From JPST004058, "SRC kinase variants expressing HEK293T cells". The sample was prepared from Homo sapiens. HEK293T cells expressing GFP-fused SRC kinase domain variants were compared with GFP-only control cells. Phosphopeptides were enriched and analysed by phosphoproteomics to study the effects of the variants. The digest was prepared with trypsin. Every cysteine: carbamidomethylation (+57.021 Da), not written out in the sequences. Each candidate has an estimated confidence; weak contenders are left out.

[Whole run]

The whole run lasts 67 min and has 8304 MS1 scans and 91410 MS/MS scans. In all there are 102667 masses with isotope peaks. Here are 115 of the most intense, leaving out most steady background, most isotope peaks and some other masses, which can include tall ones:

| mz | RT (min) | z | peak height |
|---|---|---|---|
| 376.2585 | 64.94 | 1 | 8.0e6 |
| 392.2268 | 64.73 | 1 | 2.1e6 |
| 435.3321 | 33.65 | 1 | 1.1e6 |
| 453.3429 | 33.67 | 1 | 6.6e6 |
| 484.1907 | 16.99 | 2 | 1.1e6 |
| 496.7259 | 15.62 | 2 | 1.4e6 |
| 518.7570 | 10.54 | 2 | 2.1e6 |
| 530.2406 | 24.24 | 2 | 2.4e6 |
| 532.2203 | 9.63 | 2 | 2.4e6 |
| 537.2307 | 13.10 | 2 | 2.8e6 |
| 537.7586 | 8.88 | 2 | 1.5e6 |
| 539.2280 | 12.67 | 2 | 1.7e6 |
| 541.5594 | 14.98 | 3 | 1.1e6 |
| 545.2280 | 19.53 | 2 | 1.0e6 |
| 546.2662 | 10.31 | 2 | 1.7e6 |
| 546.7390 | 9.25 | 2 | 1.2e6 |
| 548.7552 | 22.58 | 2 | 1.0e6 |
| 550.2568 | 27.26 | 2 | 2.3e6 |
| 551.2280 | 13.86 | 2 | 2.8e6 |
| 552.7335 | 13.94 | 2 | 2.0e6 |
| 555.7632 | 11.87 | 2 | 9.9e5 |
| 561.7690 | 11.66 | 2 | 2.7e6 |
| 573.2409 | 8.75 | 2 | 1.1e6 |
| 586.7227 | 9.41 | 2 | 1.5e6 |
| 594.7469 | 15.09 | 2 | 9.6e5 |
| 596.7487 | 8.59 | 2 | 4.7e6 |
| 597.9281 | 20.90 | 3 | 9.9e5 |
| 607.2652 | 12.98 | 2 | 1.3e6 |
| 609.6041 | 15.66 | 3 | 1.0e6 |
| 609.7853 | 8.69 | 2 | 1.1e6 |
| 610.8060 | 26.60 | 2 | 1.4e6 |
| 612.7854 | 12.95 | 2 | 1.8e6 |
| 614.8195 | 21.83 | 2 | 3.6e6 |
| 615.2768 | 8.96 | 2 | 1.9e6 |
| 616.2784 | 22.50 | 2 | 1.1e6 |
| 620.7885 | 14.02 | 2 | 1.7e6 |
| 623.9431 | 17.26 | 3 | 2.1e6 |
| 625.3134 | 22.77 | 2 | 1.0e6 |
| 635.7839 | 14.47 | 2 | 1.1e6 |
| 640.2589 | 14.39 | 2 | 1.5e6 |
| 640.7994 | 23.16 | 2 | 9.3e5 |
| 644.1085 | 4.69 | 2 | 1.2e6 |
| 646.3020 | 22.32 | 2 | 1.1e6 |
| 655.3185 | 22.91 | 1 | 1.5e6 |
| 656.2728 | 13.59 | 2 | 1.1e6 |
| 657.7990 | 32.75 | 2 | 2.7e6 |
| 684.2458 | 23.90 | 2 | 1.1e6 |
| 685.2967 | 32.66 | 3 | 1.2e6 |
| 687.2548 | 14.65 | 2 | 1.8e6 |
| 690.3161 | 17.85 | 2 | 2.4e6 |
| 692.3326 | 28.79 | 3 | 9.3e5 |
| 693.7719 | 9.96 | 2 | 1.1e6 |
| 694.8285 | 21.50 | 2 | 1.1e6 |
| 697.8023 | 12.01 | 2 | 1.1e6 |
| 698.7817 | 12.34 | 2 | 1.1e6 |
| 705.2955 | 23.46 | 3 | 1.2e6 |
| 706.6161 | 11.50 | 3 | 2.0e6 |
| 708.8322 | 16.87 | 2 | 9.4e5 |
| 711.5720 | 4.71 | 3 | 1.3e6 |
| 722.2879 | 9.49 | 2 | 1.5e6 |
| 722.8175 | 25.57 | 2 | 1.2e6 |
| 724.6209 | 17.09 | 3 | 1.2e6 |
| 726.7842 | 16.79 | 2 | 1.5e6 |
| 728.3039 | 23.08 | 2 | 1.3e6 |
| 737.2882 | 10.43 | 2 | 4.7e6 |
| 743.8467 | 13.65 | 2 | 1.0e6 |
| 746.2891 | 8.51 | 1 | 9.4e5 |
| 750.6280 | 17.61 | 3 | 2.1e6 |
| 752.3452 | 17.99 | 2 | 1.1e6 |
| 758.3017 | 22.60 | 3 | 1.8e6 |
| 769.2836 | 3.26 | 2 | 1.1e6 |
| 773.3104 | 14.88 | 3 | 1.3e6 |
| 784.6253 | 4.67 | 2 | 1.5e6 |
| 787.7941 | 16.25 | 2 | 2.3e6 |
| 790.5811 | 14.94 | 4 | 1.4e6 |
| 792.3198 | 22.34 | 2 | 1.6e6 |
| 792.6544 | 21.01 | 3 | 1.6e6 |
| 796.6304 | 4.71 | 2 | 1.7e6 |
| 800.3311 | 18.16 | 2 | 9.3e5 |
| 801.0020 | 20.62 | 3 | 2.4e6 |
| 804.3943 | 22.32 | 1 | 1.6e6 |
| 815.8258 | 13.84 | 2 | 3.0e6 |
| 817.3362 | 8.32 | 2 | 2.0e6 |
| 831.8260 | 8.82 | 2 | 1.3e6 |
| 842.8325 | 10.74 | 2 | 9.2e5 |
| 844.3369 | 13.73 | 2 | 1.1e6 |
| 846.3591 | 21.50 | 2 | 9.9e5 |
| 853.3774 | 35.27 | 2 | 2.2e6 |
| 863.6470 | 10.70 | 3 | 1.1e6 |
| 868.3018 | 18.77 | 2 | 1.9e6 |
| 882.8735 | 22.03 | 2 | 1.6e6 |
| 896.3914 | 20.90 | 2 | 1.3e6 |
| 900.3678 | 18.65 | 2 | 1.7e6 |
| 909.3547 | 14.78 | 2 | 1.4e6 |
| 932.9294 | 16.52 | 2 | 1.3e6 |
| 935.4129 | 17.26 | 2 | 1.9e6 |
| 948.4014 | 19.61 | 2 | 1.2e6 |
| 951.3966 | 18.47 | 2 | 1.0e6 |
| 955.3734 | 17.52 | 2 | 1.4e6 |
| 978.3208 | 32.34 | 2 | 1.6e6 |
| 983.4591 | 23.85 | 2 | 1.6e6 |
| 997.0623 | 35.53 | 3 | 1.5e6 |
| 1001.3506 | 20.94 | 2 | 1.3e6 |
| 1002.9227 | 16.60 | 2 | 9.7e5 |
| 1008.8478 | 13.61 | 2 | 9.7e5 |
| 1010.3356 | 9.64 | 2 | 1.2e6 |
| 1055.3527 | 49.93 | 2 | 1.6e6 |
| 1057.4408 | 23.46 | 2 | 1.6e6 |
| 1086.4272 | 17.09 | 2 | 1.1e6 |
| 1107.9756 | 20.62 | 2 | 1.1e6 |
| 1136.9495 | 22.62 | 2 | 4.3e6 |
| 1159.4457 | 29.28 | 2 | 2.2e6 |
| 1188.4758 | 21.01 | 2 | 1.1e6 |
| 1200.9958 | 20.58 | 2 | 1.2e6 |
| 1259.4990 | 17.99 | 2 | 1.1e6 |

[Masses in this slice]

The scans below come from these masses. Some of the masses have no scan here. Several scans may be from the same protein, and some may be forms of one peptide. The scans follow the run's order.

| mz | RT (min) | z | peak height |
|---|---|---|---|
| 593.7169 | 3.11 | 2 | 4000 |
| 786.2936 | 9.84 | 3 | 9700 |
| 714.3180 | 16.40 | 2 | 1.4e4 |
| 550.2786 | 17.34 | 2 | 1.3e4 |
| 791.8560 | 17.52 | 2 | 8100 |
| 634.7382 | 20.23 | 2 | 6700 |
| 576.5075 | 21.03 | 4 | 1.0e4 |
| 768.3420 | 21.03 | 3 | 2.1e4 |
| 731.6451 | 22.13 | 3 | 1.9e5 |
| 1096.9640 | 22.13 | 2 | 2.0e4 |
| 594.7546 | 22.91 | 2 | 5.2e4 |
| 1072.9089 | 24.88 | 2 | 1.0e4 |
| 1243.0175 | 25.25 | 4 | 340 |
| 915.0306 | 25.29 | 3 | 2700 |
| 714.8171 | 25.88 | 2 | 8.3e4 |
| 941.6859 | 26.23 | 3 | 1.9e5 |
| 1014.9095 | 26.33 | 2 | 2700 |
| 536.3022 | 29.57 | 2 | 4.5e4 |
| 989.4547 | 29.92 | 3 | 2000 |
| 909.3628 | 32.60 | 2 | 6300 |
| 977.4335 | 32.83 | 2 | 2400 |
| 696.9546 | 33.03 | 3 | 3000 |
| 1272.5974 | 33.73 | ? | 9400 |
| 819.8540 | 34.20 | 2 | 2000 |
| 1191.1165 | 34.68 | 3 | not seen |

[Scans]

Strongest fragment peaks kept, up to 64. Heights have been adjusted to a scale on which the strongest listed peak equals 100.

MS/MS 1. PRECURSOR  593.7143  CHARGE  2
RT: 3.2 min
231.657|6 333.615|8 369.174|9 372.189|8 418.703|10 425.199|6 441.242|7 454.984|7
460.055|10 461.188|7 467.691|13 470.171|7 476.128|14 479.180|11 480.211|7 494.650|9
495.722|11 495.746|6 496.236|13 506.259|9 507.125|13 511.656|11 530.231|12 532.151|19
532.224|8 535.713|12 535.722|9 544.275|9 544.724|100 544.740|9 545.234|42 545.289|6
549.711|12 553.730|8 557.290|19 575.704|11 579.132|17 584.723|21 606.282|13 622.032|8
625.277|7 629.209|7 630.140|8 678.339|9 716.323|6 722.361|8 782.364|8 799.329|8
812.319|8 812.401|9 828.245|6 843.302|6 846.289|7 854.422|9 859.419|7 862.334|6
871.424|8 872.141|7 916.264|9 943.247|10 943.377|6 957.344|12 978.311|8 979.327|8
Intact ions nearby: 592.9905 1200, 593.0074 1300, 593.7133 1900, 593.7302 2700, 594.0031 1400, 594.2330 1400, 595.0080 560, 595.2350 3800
Fragment matches:
ion	m/z
b9-H2O^2	511.656
precursor-H3PO4^2	544.724
y8	978.311
Peptide call: HAEPS(ph)SS(ph)PSK
Probability correct: 0.15
Could also be: HAEPSSS(ph)PS(ph)K, 0.10; HAEPS(ph)SSPS(ph)K, 0.10; HAEPSS(ph)S(ph)PSK, 0.05
Positional isomers that this scan does not fully resolve.

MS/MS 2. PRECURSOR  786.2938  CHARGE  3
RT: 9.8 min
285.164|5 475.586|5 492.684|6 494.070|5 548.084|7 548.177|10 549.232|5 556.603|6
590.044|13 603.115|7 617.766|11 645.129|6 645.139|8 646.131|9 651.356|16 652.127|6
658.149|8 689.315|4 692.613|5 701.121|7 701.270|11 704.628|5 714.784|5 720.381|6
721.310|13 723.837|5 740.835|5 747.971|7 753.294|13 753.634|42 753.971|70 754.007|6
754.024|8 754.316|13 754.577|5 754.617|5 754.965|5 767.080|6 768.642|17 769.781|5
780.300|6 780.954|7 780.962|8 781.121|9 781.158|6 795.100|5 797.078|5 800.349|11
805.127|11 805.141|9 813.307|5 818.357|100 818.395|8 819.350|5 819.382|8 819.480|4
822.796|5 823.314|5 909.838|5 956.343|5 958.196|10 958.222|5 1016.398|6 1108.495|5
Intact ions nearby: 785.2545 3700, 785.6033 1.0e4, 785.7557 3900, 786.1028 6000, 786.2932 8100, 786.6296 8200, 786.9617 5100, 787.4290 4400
Fragment matches:
ion	m/z
b2	285.164
y11^2	617.766
y12^2	701.270
precursor-H3PO4^3	753.634
precursor-H3PO4^3 isotope	753.971
precursor-H2O^3	780.300
y15^2	822.796
b8-H2O	823.314
y17^2	909.838
b9	956.343
Peptide call: RQSS(ph)SSAGDS(ph)DGEREDSAAER
Probability correct: 0.40
Could also be: RQS(ph)SSSAGDS(ph)DGEREDSAAER, 0.25; RQSSSS(ph)AGDS(ph)DGEREDSAAER, 0.10; RQSSS(ph)SAGDS(ph)DGEREDSAAER, 0.10
Positional isomers that this scan does not fully resolve.

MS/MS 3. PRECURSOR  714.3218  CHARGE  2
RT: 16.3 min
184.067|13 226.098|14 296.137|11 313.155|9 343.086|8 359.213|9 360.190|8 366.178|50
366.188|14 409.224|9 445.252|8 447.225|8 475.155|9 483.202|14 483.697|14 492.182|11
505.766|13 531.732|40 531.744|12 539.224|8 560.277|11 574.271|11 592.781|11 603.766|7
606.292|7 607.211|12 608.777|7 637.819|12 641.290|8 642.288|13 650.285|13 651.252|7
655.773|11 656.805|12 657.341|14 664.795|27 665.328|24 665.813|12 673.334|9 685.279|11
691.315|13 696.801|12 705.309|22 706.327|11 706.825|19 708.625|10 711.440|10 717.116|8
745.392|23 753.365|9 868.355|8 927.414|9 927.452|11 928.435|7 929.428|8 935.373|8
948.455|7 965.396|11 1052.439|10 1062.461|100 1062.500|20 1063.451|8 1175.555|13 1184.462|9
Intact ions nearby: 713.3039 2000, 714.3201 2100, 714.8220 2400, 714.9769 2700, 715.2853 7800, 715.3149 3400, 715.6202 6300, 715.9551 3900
Fragment matches:
ion	m/z
b3	366.178
HLPP internal	445.252
y9^2	483.202
y10^2	531.732
b5	560.277
PPSSAS(ph) internal	607.211
y12^2	656.805
b6	657.341
precursor-H3PO4^2	665.328
y7-H3PO4	673.334
precursor-H2O^2	705.309
y8	868.355
y9	965.396
y10	1062.461
y11	1175.555
Peptide call: DHLPPPSSAS(ph)PSR
Probability correct: 0.45
Could also be: DHLPPPS(ph)SASPSR, 0.20; DHLPPPSS(ph)ASPSR, 0.20; DHLPPPSSASPS(ph)R, 0.15
Positional isomers that this scan does not fully resolve.

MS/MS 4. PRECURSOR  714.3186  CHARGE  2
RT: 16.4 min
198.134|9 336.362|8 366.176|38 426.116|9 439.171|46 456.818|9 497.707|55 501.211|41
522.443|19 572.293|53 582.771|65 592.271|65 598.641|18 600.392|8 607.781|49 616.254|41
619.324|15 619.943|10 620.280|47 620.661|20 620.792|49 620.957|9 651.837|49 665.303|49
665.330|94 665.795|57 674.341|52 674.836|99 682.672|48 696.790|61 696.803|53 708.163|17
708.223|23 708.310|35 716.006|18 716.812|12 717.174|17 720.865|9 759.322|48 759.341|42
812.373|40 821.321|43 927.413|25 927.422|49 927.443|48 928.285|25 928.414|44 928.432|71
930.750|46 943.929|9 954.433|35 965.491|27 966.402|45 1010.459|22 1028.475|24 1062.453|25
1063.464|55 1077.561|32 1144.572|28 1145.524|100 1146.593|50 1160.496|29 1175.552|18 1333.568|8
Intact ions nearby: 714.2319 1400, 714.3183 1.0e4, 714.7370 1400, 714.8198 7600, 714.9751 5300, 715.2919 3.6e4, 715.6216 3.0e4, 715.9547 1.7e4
Fragment matches:
ion	m/z
b3	366.176
precursor-H3PO4^2	665.330
y10	1062.453
y11-H3PO4	1077.561
y11	1175.552
Peptide call: DHLPPPSSAS(ph)PSR
Probability correct: 0.30
Could also be: DHLPPPSS(ph)ASPSR, 0.10; DHLPPPSSASPS(ph)R, 0.10; DHLPPPS(ph)SASPSR, 0.05
Positional isomers that this scan does not fully resolve.

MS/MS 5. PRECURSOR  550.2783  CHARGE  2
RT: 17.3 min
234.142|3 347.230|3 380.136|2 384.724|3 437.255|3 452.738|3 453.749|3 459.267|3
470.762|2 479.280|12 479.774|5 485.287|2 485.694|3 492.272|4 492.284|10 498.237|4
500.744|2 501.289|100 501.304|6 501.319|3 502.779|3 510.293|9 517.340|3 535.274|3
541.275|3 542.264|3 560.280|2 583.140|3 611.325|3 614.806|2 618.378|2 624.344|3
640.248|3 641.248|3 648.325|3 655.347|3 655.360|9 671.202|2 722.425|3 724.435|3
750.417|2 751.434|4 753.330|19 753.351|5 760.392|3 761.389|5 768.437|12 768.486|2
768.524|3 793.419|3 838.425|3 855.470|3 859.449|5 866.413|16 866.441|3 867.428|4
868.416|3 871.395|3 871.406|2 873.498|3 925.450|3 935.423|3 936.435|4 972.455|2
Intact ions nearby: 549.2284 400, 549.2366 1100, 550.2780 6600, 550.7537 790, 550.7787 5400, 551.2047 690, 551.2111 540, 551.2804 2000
Fragment matches:
ion	m/z
y2	234.142
y3	347.230
b8-H3PO4^2	384.724
precursor-H3PO4^2	501.289
y5	517.340
precursor-H2O^2	541.275
b6-H3PO4	542.264
y6	618.378
b6	640.248
b7-H3PO4	655.347
b7	753.330
b8-H3PO4	768.437
a8	838.425
b9-H3PO4	855.470
b8	866.413
y8-H2O	868.416
y9-H2O	925.450
b9-H2O	935.423
b9-NH3	936.435
Peptide call: RGTS(ph)TGIISK
Probability correct: 0.65
Could also be: RGT(ph)STGIISK, 0.30
Positional isomers that this scan does not fully resolve.

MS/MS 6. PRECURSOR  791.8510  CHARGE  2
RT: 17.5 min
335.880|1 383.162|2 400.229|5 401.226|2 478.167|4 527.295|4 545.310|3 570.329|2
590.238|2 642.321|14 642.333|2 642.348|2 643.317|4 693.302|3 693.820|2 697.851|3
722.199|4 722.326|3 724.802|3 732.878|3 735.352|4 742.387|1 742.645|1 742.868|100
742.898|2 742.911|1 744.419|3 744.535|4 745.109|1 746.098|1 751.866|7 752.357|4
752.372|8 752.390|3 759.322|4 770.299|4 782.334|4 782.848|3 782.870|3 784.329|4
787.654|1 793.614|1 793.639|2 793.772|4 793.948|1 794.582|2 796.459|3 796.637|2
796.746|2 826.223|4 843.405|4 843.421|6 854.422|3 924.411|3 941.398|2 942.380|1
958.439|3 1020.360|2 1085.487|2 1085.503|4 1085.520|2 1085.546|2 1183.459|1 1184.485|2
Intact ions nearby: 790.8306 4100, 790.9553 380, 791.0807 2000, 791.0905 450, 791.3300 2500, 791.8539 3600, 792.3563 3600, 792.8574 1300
Fragment matches:
ion	m/z
y3	400.229
b4	527.295
b5	642.321
precursor-H3PO4^2	742.868
precursor-H2O^2	782.848
y7-H3PO4	843.405
y7	941.398
y8-H3PO4	958.439
b9-H3PO4	1085.503
b9	1183.459
Peptide call: RLQEDPNYS(ph)PQR
Probability correct: 0.85

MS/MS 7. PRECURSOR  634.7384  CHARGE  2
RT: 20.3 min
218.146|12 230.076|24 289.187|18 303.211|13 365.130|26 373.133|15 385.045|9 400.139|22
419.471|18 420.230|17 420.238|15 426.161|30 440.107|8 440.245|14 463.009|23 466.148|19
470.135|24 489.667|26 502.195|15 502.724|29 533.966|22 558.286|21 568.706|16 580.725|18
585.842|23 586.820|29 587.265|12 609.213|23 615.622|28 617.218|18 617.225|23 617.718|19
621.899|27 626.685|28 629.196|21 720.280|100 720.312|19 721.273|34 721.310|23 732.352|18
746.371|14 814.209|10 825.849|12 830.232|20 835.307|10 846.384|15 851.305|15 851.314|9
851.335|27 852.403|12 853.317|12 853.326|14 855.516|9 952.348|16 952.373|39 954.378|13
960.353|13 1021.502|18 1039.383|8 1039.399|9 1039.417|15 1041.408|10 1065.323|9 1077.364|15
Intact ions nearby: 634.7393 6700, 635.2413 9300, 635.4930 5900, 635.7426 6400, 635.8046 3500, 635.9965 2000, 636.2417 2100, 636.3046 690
Fragment matches:
ion	m/z
y2	218.146
b2	230.076
y3	289.187
b4-H2O	400.139
y4	420.230
y7^2	426.161
y10-NH3^2	568.706
y6	720.280
y7	851.314
y8	952.373
y9	1039.399
Peptide call: DNSTMGY(ph)MAAK
Probability correct: 0.99

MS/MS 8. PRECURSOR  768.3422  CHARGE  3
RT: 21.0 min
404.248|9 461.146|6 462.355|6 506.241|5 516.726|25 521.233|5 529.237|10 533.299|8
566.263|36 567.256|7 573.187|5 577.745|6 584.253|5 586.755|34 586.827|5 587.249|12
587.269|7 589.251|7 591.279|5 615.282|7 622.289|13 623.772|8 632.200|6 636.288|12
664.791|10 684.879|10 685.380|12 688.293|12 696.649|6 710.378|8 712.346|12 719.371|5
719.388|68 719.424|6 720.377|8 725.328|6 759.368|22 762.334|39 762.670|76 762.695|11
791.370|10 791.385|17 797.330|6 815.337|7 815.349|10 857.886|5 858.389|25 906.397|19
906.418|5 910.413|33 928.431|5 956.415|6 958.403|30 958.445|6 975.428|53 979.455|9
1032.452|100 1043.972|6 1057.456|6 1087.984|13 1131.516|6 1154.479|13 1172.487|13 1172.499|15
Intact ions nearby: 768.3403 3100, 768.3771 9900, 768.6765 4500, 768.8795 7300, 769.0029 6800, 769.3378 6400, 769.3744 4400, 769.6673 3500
Fragment matches:
ion	m/z
y3	404.248
b4	461.146
y9^2	516.726
b9^2	529.237
y4	533.299
y10^2	566.263
b10-H2O^2	577.745
PEIED internal	584.253
b10^2	586.755
b5	589.251
y11^2	623.772
b11^2	636.288
b12^2	664.791
y12^2	688.293
y19^3	725.328
precursor-H2O^3	762.334
precursor-NH3^3	762.670
y6	791.385
b7-H2O	797.330
b7	815.337
y15^2	857.886
y7	906.397
b8-H2O	910.413
b8	928.431
y8-NH3	958.403
y8	975.428
y17^2	979.455
y9	1032.452
y18^2	1043.972
b9	1057.456
y10	1131.516
b10-H2O	1154.479
b10	1172.499
Peptide call: ESEDKPEIEDVGS(-h2o)DEEEEKK
Probability correct: 0.85

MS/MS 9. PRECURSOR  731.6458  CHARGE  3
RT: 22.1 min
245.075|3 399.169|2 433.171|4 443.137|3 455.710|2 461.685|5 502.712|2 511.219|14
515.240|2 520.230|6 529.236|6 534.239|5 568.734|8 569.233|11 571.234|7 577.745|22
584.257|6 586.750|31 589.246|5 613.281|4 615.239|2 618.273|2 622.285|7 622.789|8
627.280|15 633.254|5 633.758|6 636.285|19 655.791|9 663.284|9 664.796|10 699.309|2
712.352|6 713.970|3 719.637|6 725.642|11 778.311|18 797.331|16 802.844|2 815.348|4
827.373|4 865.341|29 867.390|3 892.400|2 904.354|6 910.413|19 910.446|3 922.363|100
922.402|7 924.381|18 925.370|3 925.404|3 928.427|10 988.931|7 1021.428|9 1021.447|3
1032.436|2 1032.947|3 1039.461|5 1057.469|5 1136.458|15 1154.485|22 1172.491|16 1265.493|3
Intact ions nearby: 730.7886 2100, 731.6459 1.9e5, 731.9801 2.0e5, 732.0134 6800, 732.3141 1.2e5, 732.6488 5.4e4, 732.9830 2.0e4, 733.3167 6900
Compared with scan 8, this peptide measures about 110.09 Da lighter. Shared peaks include scan 8's b7, b8, b9, b9^2, b10, b10^2, b11^2 and b12^2. Moved by the same mass, divided by the ion's charge: that scan's y8 to 865.341 (y7 here), y9 to 922.363 (y8 here), y9^2 to 461.685 (y8^2 here), y10 to 1021.428 (y9 here), y10^2 to 511.219 (y9^2 here).
Fragment matches:
ion	m/z
ED internal	245.075
b7-H2O^2	399.169
y7^2	433.171
b4-H2O	443.137
b8-H2O^2	455.710
y8^2	461.685
y9^2	511.219
b9-H2O^2	520.230
b9^2	529.236
y4	534.239
y10^2	568.734
y10^2 isotope	569.233
b5-H2O	571.234
b10-H2O^2	577.745
PEIED internal	584.257
b10^2	586.750
b5	589.246
b11-H2O^2	627.280
y11^2	633.254
y11^2 isotope	633.758
b11^2	636.285
b12-H2O^2	655.791
y5	663.284
b12^2	664.796
b13-H2O^2	699.309
precursor-H2O^3	725.642
y6	778.311
b7-H2O	797.331
y14^2	802.844
b7	815.348
y7	865.341
y8-H2O	904.354
b8-H2O	910.413
y8	922.363
b8	928.427
y17^2	988.931
y9	1021.428
y18^2	1032.436
b9-H2O	1039.461
b9	1057.469
y10	1136.458
b10-H2O	1154.485
b10	1172.491
y11	1265.493
Peptide call: ESEDKPEIEDVGSDEEEEK
Probability correct: 0.99

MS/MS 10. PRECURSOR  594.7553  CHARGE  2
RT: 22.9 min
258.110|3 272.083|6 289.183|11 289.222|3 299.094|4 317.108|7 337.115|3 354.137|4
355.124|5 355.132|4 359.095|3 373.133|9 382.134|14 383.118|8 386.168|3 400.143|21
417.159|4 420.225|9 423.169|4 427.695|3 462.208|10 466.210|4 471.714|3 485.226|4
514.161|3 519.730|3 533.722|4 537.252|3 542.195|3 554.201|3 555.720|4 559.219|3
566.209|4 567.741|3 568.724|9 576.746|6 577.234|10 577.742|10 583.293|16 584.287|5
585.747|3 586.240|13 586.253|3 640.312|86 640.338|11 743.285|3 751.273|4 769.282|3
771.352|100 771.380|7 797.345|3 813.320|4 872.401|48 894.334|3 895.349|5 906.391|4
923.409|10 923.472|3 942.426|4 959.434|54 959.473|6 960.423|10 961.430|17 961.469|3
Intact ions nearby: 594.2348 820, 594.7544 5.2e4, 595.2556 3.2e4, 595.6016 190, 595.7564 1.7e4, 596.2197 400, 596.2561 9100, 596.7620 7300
Relative to scan 7, the neutral mass is about 79.97 Da lighter. Shared peaks include that scan's y3 and y4. Moved by the same mass: that scan's y6 to 640.312, y7 to 771.352, y8 to 872.401, y9 to 959.434.
Fragment matches:
ion	m/z
y3	289.183
b3-H2O	299.094
b3	317.108
b4-H2O	400.143
y4	420.225
GYMA internal	423.169
y8-H2O^2	427.695
y9-NH3^2	471.714
y5	583.293
precursor-H2O^2	585.747
precursor-NH3^2	586.240
precursor-H2O^2 isotope	586.253
y6	640.312
b7-H2O	751.273
b7	769.282
y7	771.352
y8	872.401
y9	959.434
Peptide call: DNSTMGYMAAK
Probability correct: 0.99

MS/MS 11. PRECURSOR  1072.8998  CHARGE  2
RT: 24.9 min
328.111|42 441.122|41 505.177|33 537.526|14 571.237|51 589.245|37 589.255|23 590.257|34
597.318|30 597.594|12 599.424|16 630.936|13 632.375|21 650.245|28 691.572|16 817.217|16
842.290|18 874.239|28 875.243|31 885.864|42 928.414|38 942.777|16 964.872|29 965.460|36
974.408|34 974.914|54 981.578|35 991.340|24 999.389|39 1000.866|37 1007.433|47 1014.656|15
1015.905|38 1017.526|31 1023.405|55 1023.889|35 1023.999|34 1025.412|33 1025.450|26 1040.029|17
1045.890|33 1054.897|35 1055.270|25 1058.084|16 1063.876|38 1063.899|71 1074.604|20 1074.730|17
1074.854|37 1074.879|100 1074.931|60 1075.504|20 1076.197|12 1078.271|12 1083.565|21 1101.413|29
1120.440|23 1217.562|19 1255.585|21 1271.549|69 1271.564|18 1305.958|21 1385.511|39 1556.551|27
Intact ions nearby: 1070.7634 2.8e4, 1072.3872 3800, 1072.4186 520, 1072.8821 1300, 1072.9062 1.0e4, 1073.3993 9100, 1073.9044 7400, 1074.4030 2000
Against scan 9, this peptide measures about 48.13 Da lighter. The peaks in common include scan 9's b5 and b8. Moved by the same mass, divided by the ion's charge: that scan's y7 to 817.217 (y6 here), y8 to 874.239 (y7 here), y17^2 to 964.872 (y16^2 here).
Fragment matches:
ion	m/z
b3-H2O	328.111
b5-H2O	571.237
b5	589.245
y6	817.217
y7	874.239
y7 isotope	875.243
b16-H3PO4^2	885.864
b8	928.414
y16^2	964.872
b17^2	999.389
precursor-H2O^2	1063.899
b11	1271.564
y13	1556.551
Peptide call: ESEDKPEIEDVGS(ph)DEEEE
Probability correct: 0.75

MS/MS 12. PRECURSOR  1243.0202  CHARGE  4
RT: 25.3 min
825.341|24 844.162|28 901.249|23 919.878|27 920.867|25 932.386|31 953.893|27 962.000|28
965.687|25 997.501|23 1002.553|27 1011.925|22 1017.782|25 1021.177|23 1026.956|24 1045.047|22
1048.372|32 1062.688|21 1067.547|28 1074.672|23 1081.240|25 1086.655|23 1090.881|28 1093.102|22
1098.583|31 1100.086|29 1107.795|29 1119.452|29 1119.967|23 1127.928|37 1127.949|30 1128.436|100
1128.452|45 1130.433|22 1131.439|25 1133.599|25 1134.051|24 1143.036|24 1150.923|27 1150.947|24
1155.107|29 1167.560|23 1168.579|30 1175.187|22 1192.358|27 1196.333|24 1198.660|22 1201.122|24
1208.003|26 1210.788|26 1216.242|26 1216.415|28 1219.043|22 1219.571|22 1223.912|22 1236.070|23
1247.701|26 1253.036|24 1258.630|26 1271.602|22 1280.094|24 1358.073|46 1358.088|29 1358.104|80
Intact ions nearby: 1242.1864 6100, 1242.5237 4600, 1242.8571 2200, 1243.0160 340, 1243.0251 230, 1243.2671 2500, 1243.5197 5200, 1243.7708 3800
Fragment matches: -
Peptide call: none found

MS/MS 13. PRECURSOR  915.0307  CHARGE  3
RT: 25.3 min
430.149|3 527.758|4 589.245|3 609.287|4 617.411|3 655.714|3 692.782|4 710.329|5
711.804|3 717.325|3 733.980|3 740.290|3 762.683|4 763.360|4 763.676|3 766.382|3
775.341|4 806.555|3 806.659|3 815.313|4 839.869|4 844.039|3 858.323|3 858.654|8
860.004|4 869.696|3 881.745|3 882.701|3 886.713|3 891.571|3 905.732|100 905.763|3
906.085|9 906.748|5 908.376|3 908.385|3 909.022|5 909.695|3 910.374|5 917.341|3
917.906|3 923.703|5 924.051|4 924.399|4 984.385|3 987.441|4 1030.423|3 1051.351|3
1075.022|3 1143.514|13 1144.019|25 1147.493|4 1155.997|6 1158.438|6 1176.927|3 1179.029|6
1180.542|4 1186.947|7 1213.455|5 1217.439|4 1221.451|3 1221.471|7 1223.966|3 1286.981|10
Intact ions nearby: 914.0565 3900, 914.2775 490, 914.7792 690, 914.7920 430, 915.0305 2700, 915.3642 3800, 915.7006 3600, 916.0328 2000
Fragment matches:
ion	m/z
b11^2	527.758
b12^2	609.287
y10^2	655.714
b14^2	717.325
y22^3	858.323
y22^3 isotope	858.654
precursor-H2O^3	909.022
y20-H2O^2	1176.927
y21^2	1221.471
y22^2	1286.981
Peptide call: GLMAGGRPEGQYSEDEDTDTDEY(ph)K
Probability correct: 0.30
Could also be: GLMAGGRPEGQYSEDEDT(ph)DTDEYK, 0.15; GLMAGGRPEGQYSEDEDTDT(ph)DEYK, 0.10
Positional isomers that this scan does not fully resolve.

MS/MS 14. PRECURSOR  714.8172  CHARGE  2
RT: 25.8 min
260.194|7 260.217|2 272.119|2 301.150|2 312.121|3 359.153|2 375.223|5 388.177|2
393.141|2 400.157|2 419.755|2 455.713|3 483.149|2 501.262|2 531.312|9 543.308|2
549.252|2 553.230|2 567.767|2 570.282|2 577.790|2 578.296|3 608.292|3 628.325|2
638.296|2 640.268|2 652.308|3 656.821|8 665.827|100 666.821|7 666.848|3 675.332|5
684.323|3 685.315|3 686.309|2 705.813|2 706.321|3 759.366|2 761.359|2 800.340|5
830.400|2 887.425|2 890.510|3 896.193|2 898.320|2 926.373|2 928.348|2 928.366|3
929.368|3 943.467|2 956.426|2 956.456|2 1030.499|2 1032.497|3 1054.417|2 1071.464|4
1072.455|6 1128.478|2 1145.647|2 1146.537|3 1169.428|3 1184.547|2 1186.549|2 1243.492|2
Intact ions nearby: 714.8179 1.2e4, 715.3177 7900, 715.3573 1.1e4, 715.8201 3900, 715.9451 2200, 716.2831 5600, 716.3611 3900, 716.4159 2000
Fragment matches:
ion	m/z
y2	260.194
b3	301.150
y3	375.223
b4	388.177
DSLS(ph) internal	483.149
b5	501.262
y5	531.312
b6-H3PO4	570.282
y6-H2O	628.325
precursor-H3PO4^2	665.827
b7-H3PO4	685.315
y12^2	686.309
precursor-H2O^2	705.813
precursor-H2O^2 isotope	706.321
y7	761.359
b8-H3PO4	800.340
y8-H3PO4	830.400
b8	898.320
y8	928.366
y8 isotope	929.368
y9-H3PO4	943.467
b10-H3PO4	956.426
y10-H3PO4	1030.499
b10	1054.417
b11-H3PO4	1071.464
y10	1128.478
b11	1169.428
b12-H3PO4	1184.547
y11	1243.492
Peptide call: GKDSLS(ph)DDGVDLK
Probability correct: 0.99

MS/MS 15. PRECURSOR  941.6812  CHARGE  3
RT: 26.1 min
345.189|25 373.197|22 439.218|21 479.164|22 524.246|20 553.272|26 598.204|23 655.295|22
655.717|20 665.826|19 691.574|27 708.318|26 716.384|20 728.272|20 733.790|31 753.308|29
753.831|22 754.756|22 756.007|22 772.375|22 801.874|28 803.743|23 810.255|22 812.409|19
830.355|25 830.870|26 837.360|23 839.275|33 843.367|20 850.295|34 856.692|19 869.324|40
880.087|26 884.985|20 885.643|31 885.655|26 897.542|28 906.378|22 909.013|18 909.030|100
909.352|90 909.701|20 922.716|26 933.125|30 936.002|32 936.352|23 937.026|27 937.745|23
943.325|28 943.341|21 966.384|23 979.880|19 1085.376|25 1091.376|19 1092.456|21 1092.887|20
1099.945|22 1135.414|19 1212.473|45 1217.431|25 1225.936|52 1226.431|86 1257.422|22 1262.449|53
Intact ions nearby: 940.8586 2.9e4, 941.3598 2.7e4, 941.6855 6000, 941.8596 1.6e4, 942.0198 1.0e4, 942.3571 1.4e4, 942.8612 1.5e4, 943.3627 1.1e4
Fragment matches:
ion	m/z
b4	373.197
y3	439.218
y5	655.295
y6-NH3	753.308
y12-H2O^2	754.756
y22^3	884.985
precursor-H3PO4^3	909.030
precursor-NH3^3	936.002
b20^2	1135.414
y10-H2O	1212.473
y20-NH3^2	1217.431
y20^2	1225.936
y20^2 isotope	1226.431
b22^2	1257.422
Peptide call: GLMAGGRPEGQY(ph)S(ph)EDEDTDTDEYK
Probability correct: 0.30
Could also be: GLMAGGRPEGQYS(ph)EDEDT(ph)DTDEYK, 0.10; GLMAGGRPEGQY(ph)SEDEDT(ph)DTDEYK, 0.10; GLMAGGRPEGQYS(ph)EDEDTDTDEY(ph)K, 0.05
Positional isomers that this scan does not fully resolve.

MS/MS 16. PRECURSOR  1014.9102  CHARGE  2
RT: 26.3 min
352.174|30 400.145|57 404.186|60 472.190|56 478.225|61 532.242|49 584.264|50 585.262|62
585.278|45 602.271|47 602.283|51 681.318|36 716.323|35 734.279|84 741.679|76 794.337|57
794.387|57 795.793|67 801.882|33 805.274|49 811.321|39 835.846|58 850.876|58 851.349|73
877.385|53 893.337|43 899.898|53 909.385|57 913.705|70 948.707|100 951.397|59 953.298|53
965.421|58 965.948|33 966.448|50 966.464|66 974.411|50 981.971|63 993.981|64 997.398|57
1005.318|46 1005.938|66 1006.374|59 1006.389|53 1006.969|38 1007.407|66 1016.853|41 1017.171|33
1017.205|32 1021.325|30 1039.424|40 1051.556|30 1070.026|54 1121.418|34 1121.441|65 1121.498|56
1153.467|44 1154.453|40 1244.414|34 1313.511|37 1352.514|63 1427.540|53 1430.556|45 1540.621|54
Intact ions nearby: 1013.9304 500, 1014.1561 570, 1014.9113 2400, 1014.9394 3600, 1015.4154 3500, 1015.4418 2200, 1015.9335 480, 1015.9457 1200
Fragment matches:
ion	m/z
y3	404.186
y4	532.242
b7-H2O	584.264
b7	602.283
b8	716.323
y6	794.337
precursor-NH3^2	1006.389
y8	1039.424
b11	1121.441
y9	1153.467
y10	1313.511
y11	1427.540
y12	1540.621
Peptide call: GAGSSEINCNMNDFQDNR
Probability correct: 0.99

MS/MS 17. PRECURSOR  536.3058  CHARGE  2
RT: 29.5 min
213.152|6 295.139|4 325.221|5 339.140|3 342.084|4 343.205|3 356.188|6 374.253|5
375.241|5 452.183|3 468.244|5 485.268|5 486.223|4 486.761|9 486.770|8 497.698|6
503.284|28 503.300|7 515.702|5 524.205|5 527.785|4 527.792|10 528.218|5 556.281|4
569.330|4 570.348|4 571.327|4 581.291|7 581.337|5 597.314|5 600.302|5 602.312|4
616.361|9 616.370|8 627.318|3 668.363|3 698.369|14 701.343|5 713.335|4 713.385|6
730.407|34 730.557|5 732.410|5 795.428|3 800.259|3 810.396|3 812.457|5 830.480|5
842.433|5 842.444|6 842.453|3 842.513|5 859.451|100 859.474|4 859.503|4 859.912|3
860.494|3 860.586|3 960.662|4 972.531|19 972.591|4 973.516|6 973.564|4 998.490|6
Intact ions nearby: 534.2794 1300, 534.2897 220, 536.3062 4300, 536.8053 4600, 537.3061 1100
Fragment matches:
ion	m/z
y4-H2O	485.268
y8^2	486.770
y4	503.284
precursor-NH3^2	527.792
b5	569.330
y5	616.370
b6	698.369
y6-NH3	713.385
y6	730.407
y7-NH3	842.433
y7	859.451
y8	972.531
Peptide call: VLENIELNK
Probability correct: 0.99

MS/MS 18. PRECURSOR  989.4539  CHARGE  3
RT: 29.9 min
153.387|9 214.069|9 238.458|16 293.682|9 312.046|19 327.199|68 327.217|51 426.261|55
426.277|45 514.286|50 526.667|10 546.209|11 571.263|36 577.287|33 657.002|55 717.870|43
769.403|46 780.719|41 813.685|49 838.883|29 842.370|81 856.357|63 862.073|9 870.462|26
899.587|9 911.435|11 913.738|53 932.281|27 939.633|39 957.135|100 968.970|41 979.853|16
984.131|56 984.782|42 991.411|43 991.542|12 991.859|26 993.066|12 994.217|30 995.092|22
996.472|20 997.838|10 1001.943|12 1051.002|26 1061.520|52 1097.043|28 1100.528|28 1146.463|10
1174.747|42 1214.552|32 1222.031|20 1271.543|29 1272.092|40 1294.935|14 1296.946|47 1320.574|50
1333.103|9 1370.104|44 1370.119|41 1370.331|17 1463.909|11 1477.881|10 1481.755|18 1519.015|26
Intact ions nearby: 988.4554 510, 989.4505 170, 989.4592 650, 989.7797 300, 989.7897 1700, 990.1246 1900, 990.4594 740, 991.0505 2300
Fragment matches:
ion	m/z
b3	327.199
b4	426.277
y5	577.287
b7	769.403
y15^2	856.357
b8	870.462
b16^2	911.435
b17^2	968.970
b19^2	1061.520
y23^2	1320.574
y24^2	1370.119
b13	1481.755
Peptide call: NIVVDDITEQKPEPQDDGKS(ph)TESDVK
Probability correct: 0.55
Could also be: NIVVDDITEQKPEPQDDGKST(ph)ESDVK, 0.20; NIVVDDITEQKPEPQDDGKSTES(ph)DVK, 0.15
Positional isomers that this scan does not fully resolve.

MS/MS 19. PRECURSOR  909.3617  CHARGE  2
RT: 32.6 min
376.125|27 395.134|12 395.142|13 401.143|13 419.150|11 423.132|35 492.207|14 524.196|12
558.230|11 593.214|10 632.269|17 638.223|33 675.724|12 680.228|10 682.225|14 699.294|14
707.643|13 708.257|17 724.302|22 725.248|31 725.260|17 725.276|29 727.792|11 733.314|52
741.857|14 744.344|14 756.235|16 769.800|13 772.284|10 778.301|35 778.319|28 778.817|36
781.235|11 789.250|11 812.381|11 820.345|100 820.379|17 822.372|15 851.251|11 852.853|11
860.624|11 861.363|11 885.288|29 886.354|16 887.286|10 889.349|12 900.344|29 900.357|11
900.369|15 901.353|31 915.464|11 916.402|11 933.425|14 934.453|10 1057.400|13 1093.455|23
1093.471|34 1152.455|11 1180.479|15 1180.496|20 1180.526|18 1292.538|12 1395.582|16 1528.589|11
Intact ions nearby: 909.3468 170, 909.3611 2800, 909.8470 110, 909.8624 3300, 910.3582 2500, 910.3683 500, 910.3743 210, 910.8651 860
Fragment matches:
ion	m/z
CSQ internal	376.125
a3	395.142
b3	423.132
y4	632.269
b5	638.223
b6	725.260
y5	733.314
y12-NH3^2	769.800
y12^2	778.319
y12^2 isotope	778.817
y6	820.345
b7	885.288
precursor-H2O^2	900.357
y7-NH3	916.402
y7	933.425
y8	1093.471
y9	1180.496
y11	1395.582
Peptide call: DFCSQSCLSTY(ph)ELK
Probability correct: 0.99

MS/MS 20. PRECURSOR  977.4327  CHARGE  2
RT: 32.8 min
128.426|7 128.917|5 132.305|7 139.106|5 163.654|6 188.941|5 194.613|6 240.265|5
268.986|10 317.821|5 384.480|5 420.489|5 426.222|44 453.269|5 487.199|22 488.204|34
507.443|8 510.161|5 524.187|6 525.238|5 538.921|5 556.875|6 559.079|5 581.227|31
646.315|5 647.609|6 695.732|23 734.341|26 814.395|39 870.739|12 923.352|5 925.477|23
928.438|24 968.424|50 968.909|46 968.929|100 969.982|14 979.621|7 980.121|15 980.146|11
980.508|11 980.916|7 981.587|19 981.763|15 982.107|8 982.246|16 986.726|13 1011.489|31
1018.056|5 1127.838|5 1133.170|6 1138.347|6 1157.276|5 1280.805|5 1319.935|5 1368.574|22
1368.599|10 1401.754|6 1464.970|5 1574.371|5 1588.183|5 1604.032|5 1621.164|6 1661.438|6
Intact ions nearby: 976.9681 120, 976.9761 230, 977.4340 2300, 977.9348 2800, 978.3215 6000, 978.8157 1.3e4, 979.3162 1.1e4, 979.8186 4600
Fragment matches:
ion	m/z
b4	487.199
y11^2	734.341
b7	814.395
precursor-H3PO4^2	928.438
precursor-H2O^2	968.424
precursor-NH3^2	968.929
y10	1368.599
Peptide call: EELDVVEESHY(ph)IQQR
Probability correct: 0.40
Could also be: EELDVVEES(ph)HYIQQR, 0.20
Positional isomers that this scan does not fully resolve.

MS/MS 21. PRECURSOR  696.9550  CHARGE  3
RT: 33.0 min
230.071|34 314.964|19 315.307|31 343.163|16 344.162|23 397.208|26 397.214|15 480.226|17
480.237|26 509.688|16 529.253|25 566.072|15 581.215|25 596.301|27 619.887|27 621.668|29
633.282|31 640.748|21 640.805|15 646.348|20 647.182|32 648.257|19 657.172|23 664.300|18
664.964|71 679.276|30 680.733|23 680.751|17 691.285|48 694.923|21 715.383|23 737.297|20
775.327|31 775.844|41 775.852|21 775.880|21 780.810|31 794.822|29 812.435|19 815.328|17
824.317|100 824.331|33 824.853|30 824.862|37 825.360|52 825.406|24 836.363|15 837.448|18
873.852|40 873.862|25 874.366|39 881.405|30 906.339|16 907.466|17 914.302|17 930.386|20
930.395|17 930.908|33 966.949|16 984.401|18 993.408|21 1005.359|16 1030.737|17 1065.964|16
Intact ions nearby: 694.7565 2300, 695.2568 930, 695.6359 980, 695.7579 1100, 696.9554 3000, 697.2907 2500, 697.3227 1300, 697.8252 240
Fragment matches:
ion	m/z
b3	343.163
b5	529.253
precursor-H3PO4^3	664.300
y10^2	680.751
precursor-NH3^3	691.285
y11^2	737.297
y13-H3PO4^2	775.327
y12^2	780.810
b14-H3PO4^2	794.822
y13-H2O^2	815.328
y13^2	824.317
y14-H3PO4^2	824.862
y14-H3PO4^2 isotope	825.360
y14^2	873.852
y15-H3PO4^2	881.405
y15^2	930.395
Peptide call: DNLVSSIHT(ph)DDS(ph)LEVER
Probability correct: 0.80
Could also be: DNLVSS(ph)IHTDDS(ph)LEVER, 0.05
Positional isomers that this scan does not fully resolve.

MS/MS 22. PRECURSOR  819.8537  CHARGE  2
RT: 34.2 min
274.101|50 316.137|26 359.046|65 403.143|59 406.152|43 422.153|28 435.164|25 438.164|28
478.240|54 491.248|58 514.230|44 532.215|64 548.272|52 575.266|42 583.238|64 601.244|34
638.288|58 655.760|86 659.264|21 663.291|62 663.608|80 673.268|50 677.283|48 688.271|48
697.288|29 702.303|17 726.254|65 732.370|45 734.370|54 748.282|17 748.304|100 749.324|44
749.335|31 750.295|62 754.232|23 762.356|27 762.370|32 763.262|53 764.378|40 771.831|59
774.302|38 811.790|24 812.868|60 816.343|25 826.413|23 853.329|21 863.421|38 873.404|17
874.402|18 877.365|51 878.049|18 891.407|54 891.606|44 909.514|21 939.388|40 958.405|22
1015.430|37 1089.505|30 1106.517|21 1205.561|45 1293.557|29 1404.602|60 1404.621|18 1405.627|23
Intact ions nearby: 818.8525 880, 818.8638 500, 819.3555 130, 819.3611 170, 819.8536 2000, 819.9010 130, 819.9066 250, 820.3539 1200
Fragment matches:
ion	m/z
y4	435.164
b4	491.248
b5	548.272
b6	663.291
a7	734.370
y7	748.304
b7	762.370
b8-H2O	873.404
b8-H2O isotope	874.402
b8	891.407
y9-H2O	958.405
b10	1089.505
b13	1404.621
b13 isotope	1405.627
Peptide call: EFITGDVEPTDAESE
Probability correct: 0.99

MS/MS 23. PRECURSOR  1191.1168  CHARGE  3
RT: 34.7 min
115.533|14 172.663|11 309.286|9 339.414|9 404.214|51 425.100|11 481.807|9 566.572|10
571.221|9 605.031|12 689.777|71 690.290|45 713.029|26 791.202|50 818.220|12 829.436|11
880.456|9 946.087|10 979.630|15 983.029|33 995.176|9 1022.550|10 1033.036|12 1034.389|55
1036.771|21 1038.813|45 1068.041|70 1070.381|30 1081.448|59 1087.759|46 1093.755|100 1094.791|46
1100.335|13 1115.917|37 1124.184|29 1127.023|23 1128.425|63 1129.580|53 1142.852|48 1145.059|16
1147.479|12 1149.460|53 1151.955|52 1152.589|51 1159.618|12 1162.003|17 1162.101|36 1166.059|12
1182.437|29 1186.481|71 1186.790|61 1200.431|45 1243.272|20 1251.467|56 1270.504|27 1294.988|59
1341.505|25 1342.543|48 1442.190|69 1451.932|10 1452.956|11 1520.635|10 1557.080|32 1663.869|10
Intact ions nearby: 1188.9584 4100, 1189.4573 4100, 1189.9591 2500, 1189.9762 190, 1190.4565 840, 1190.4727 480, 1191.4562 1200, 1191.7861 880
Fragment matches:
ion	m/z
y12^2	689.777
y17^2	1034.389
b9	1070.381
y18^2	1115.917
y21^2	1251.467
y22^2	1294.988
b12	1341.505
Peptide call: (ac)-SYPADDYESEAAYDPYAY(ph)PSDYDM(ox)HTGDPK
Probability correct: 0.35
Could also be: (ac)-SYPADDYESEAAYDPY(ph)AYPSDYDM(ox)HTGDPK, 0.20
Positional isomers that this scan does not fully resolve.

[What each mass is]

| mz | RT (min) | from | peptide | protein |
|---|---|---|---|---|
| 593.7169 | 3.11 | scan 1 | HAEPS(ph)SS(ph)PSK (only a guess) | USP6NL, if the peptide is right |
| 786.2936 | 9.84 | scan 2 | RQSS(ph)SSAGDS(ph)DGEREDSAAER (site uncertain) | NAA38 |
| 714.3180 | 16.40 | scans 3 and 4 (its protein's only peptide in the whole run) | DHLPPPSSAS(ph)PSR (site uncertain) | UVSSA (rests on one peptide) |
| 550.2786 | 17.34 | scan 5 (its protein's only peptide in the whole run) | RGTS(ph)TGIISK (site uncertain) | MARK1 (rests on one peptide) |
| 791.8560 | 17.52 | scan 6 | RLQEDPNYS(ph)PQR | BAG6 |
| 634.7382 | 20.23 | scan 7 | DNSTMGY(ph)MAAK | HSP90AA1 |
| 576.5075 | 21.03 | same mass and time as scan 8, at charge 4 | ESEDKPEIEDVGS(-h2o)DEEEEKK | HSP90AA1 |
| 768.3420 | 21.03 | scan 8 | ESEDKPEIEDVGS(-h2o)DEEEEKK | HSP90AA1 |
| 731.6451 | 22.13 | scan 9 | ESEDKPEIEDVGSDEEEEK | HSP90AA1 |
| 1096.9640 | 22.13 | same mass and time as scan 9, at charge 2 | ESEDKPEIEDVGSDEEEEK | HSP90AA1 |
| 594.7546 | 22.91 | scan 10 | DNSTMGYMAAK | HSP90AA1 |
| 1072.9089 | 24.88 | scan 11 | ESEDKPEIEDVGS(ph)DEEEE (uncertain) | HSP90AA1, if the peptide is right |
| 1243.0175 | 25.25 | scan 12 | unknown | - |
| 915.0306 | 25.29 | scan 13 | GLMAGGRPEGQYSEDEDTDTDEY(ph)K (only a guess) | RIC8A, if the peptide is right |
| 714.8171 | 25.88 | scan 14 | GKDSLS(ph)DDGVDLK | LYN |
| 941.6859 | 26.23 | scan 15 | GLMAGGRPEGQY(ph)S(ph)EDEDTDTDEYK (only a guess) | RIC8A, if the peptide is right |
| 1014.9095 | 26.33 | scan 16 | GAGSSEINCNMNDFQDNR | VPS13D |
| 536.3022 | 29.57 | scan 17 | VLENIELNK | EIF3L |
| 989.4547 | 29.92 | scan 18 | NIVVDDITEQKPEPQDDGKS(ph)TESDVK (site uncertain) | LAS1L |
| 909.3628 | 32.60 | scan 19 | DFCSQSCLSTY(ph)ELK | ZMYM4 |
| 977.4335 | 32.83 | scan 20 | EELDVVEESHY(ph)IQQR (only a guess) | ERCC6L, if the peptide is right |
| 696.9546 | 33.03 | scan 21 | DNLVSSIHT(ph)DDS(ph)LEVER (site uncertain) | ZMYM4 |
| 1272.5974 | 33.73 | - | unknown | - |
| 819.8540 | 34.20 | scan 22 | EFITGDVEPTDAESE | NAP1L4 |
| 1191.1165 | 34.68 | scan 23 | (ac)-SYPADDYESEAAYDPYAY(ph)PSDYDM(ox)HTGDPK (only a guess) | EIF3L, if the peptide is right |

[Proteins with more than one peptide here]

- Scans 7, 8, 9 and 10: 3 peptides of Heat shock protein HSP 90-alpha (HSP90AA1, P07900). These scans cover residues 251-270 and 621-631 of its 732 residues. Scan 11 may belong here too.
- Scans 19 and 21: 2 peptides of Zinc finger MYM-type protein 4 (ZMYM4, Q5VZL5). These scans cover residues 99-115 and 415-428 of its 1548 residues.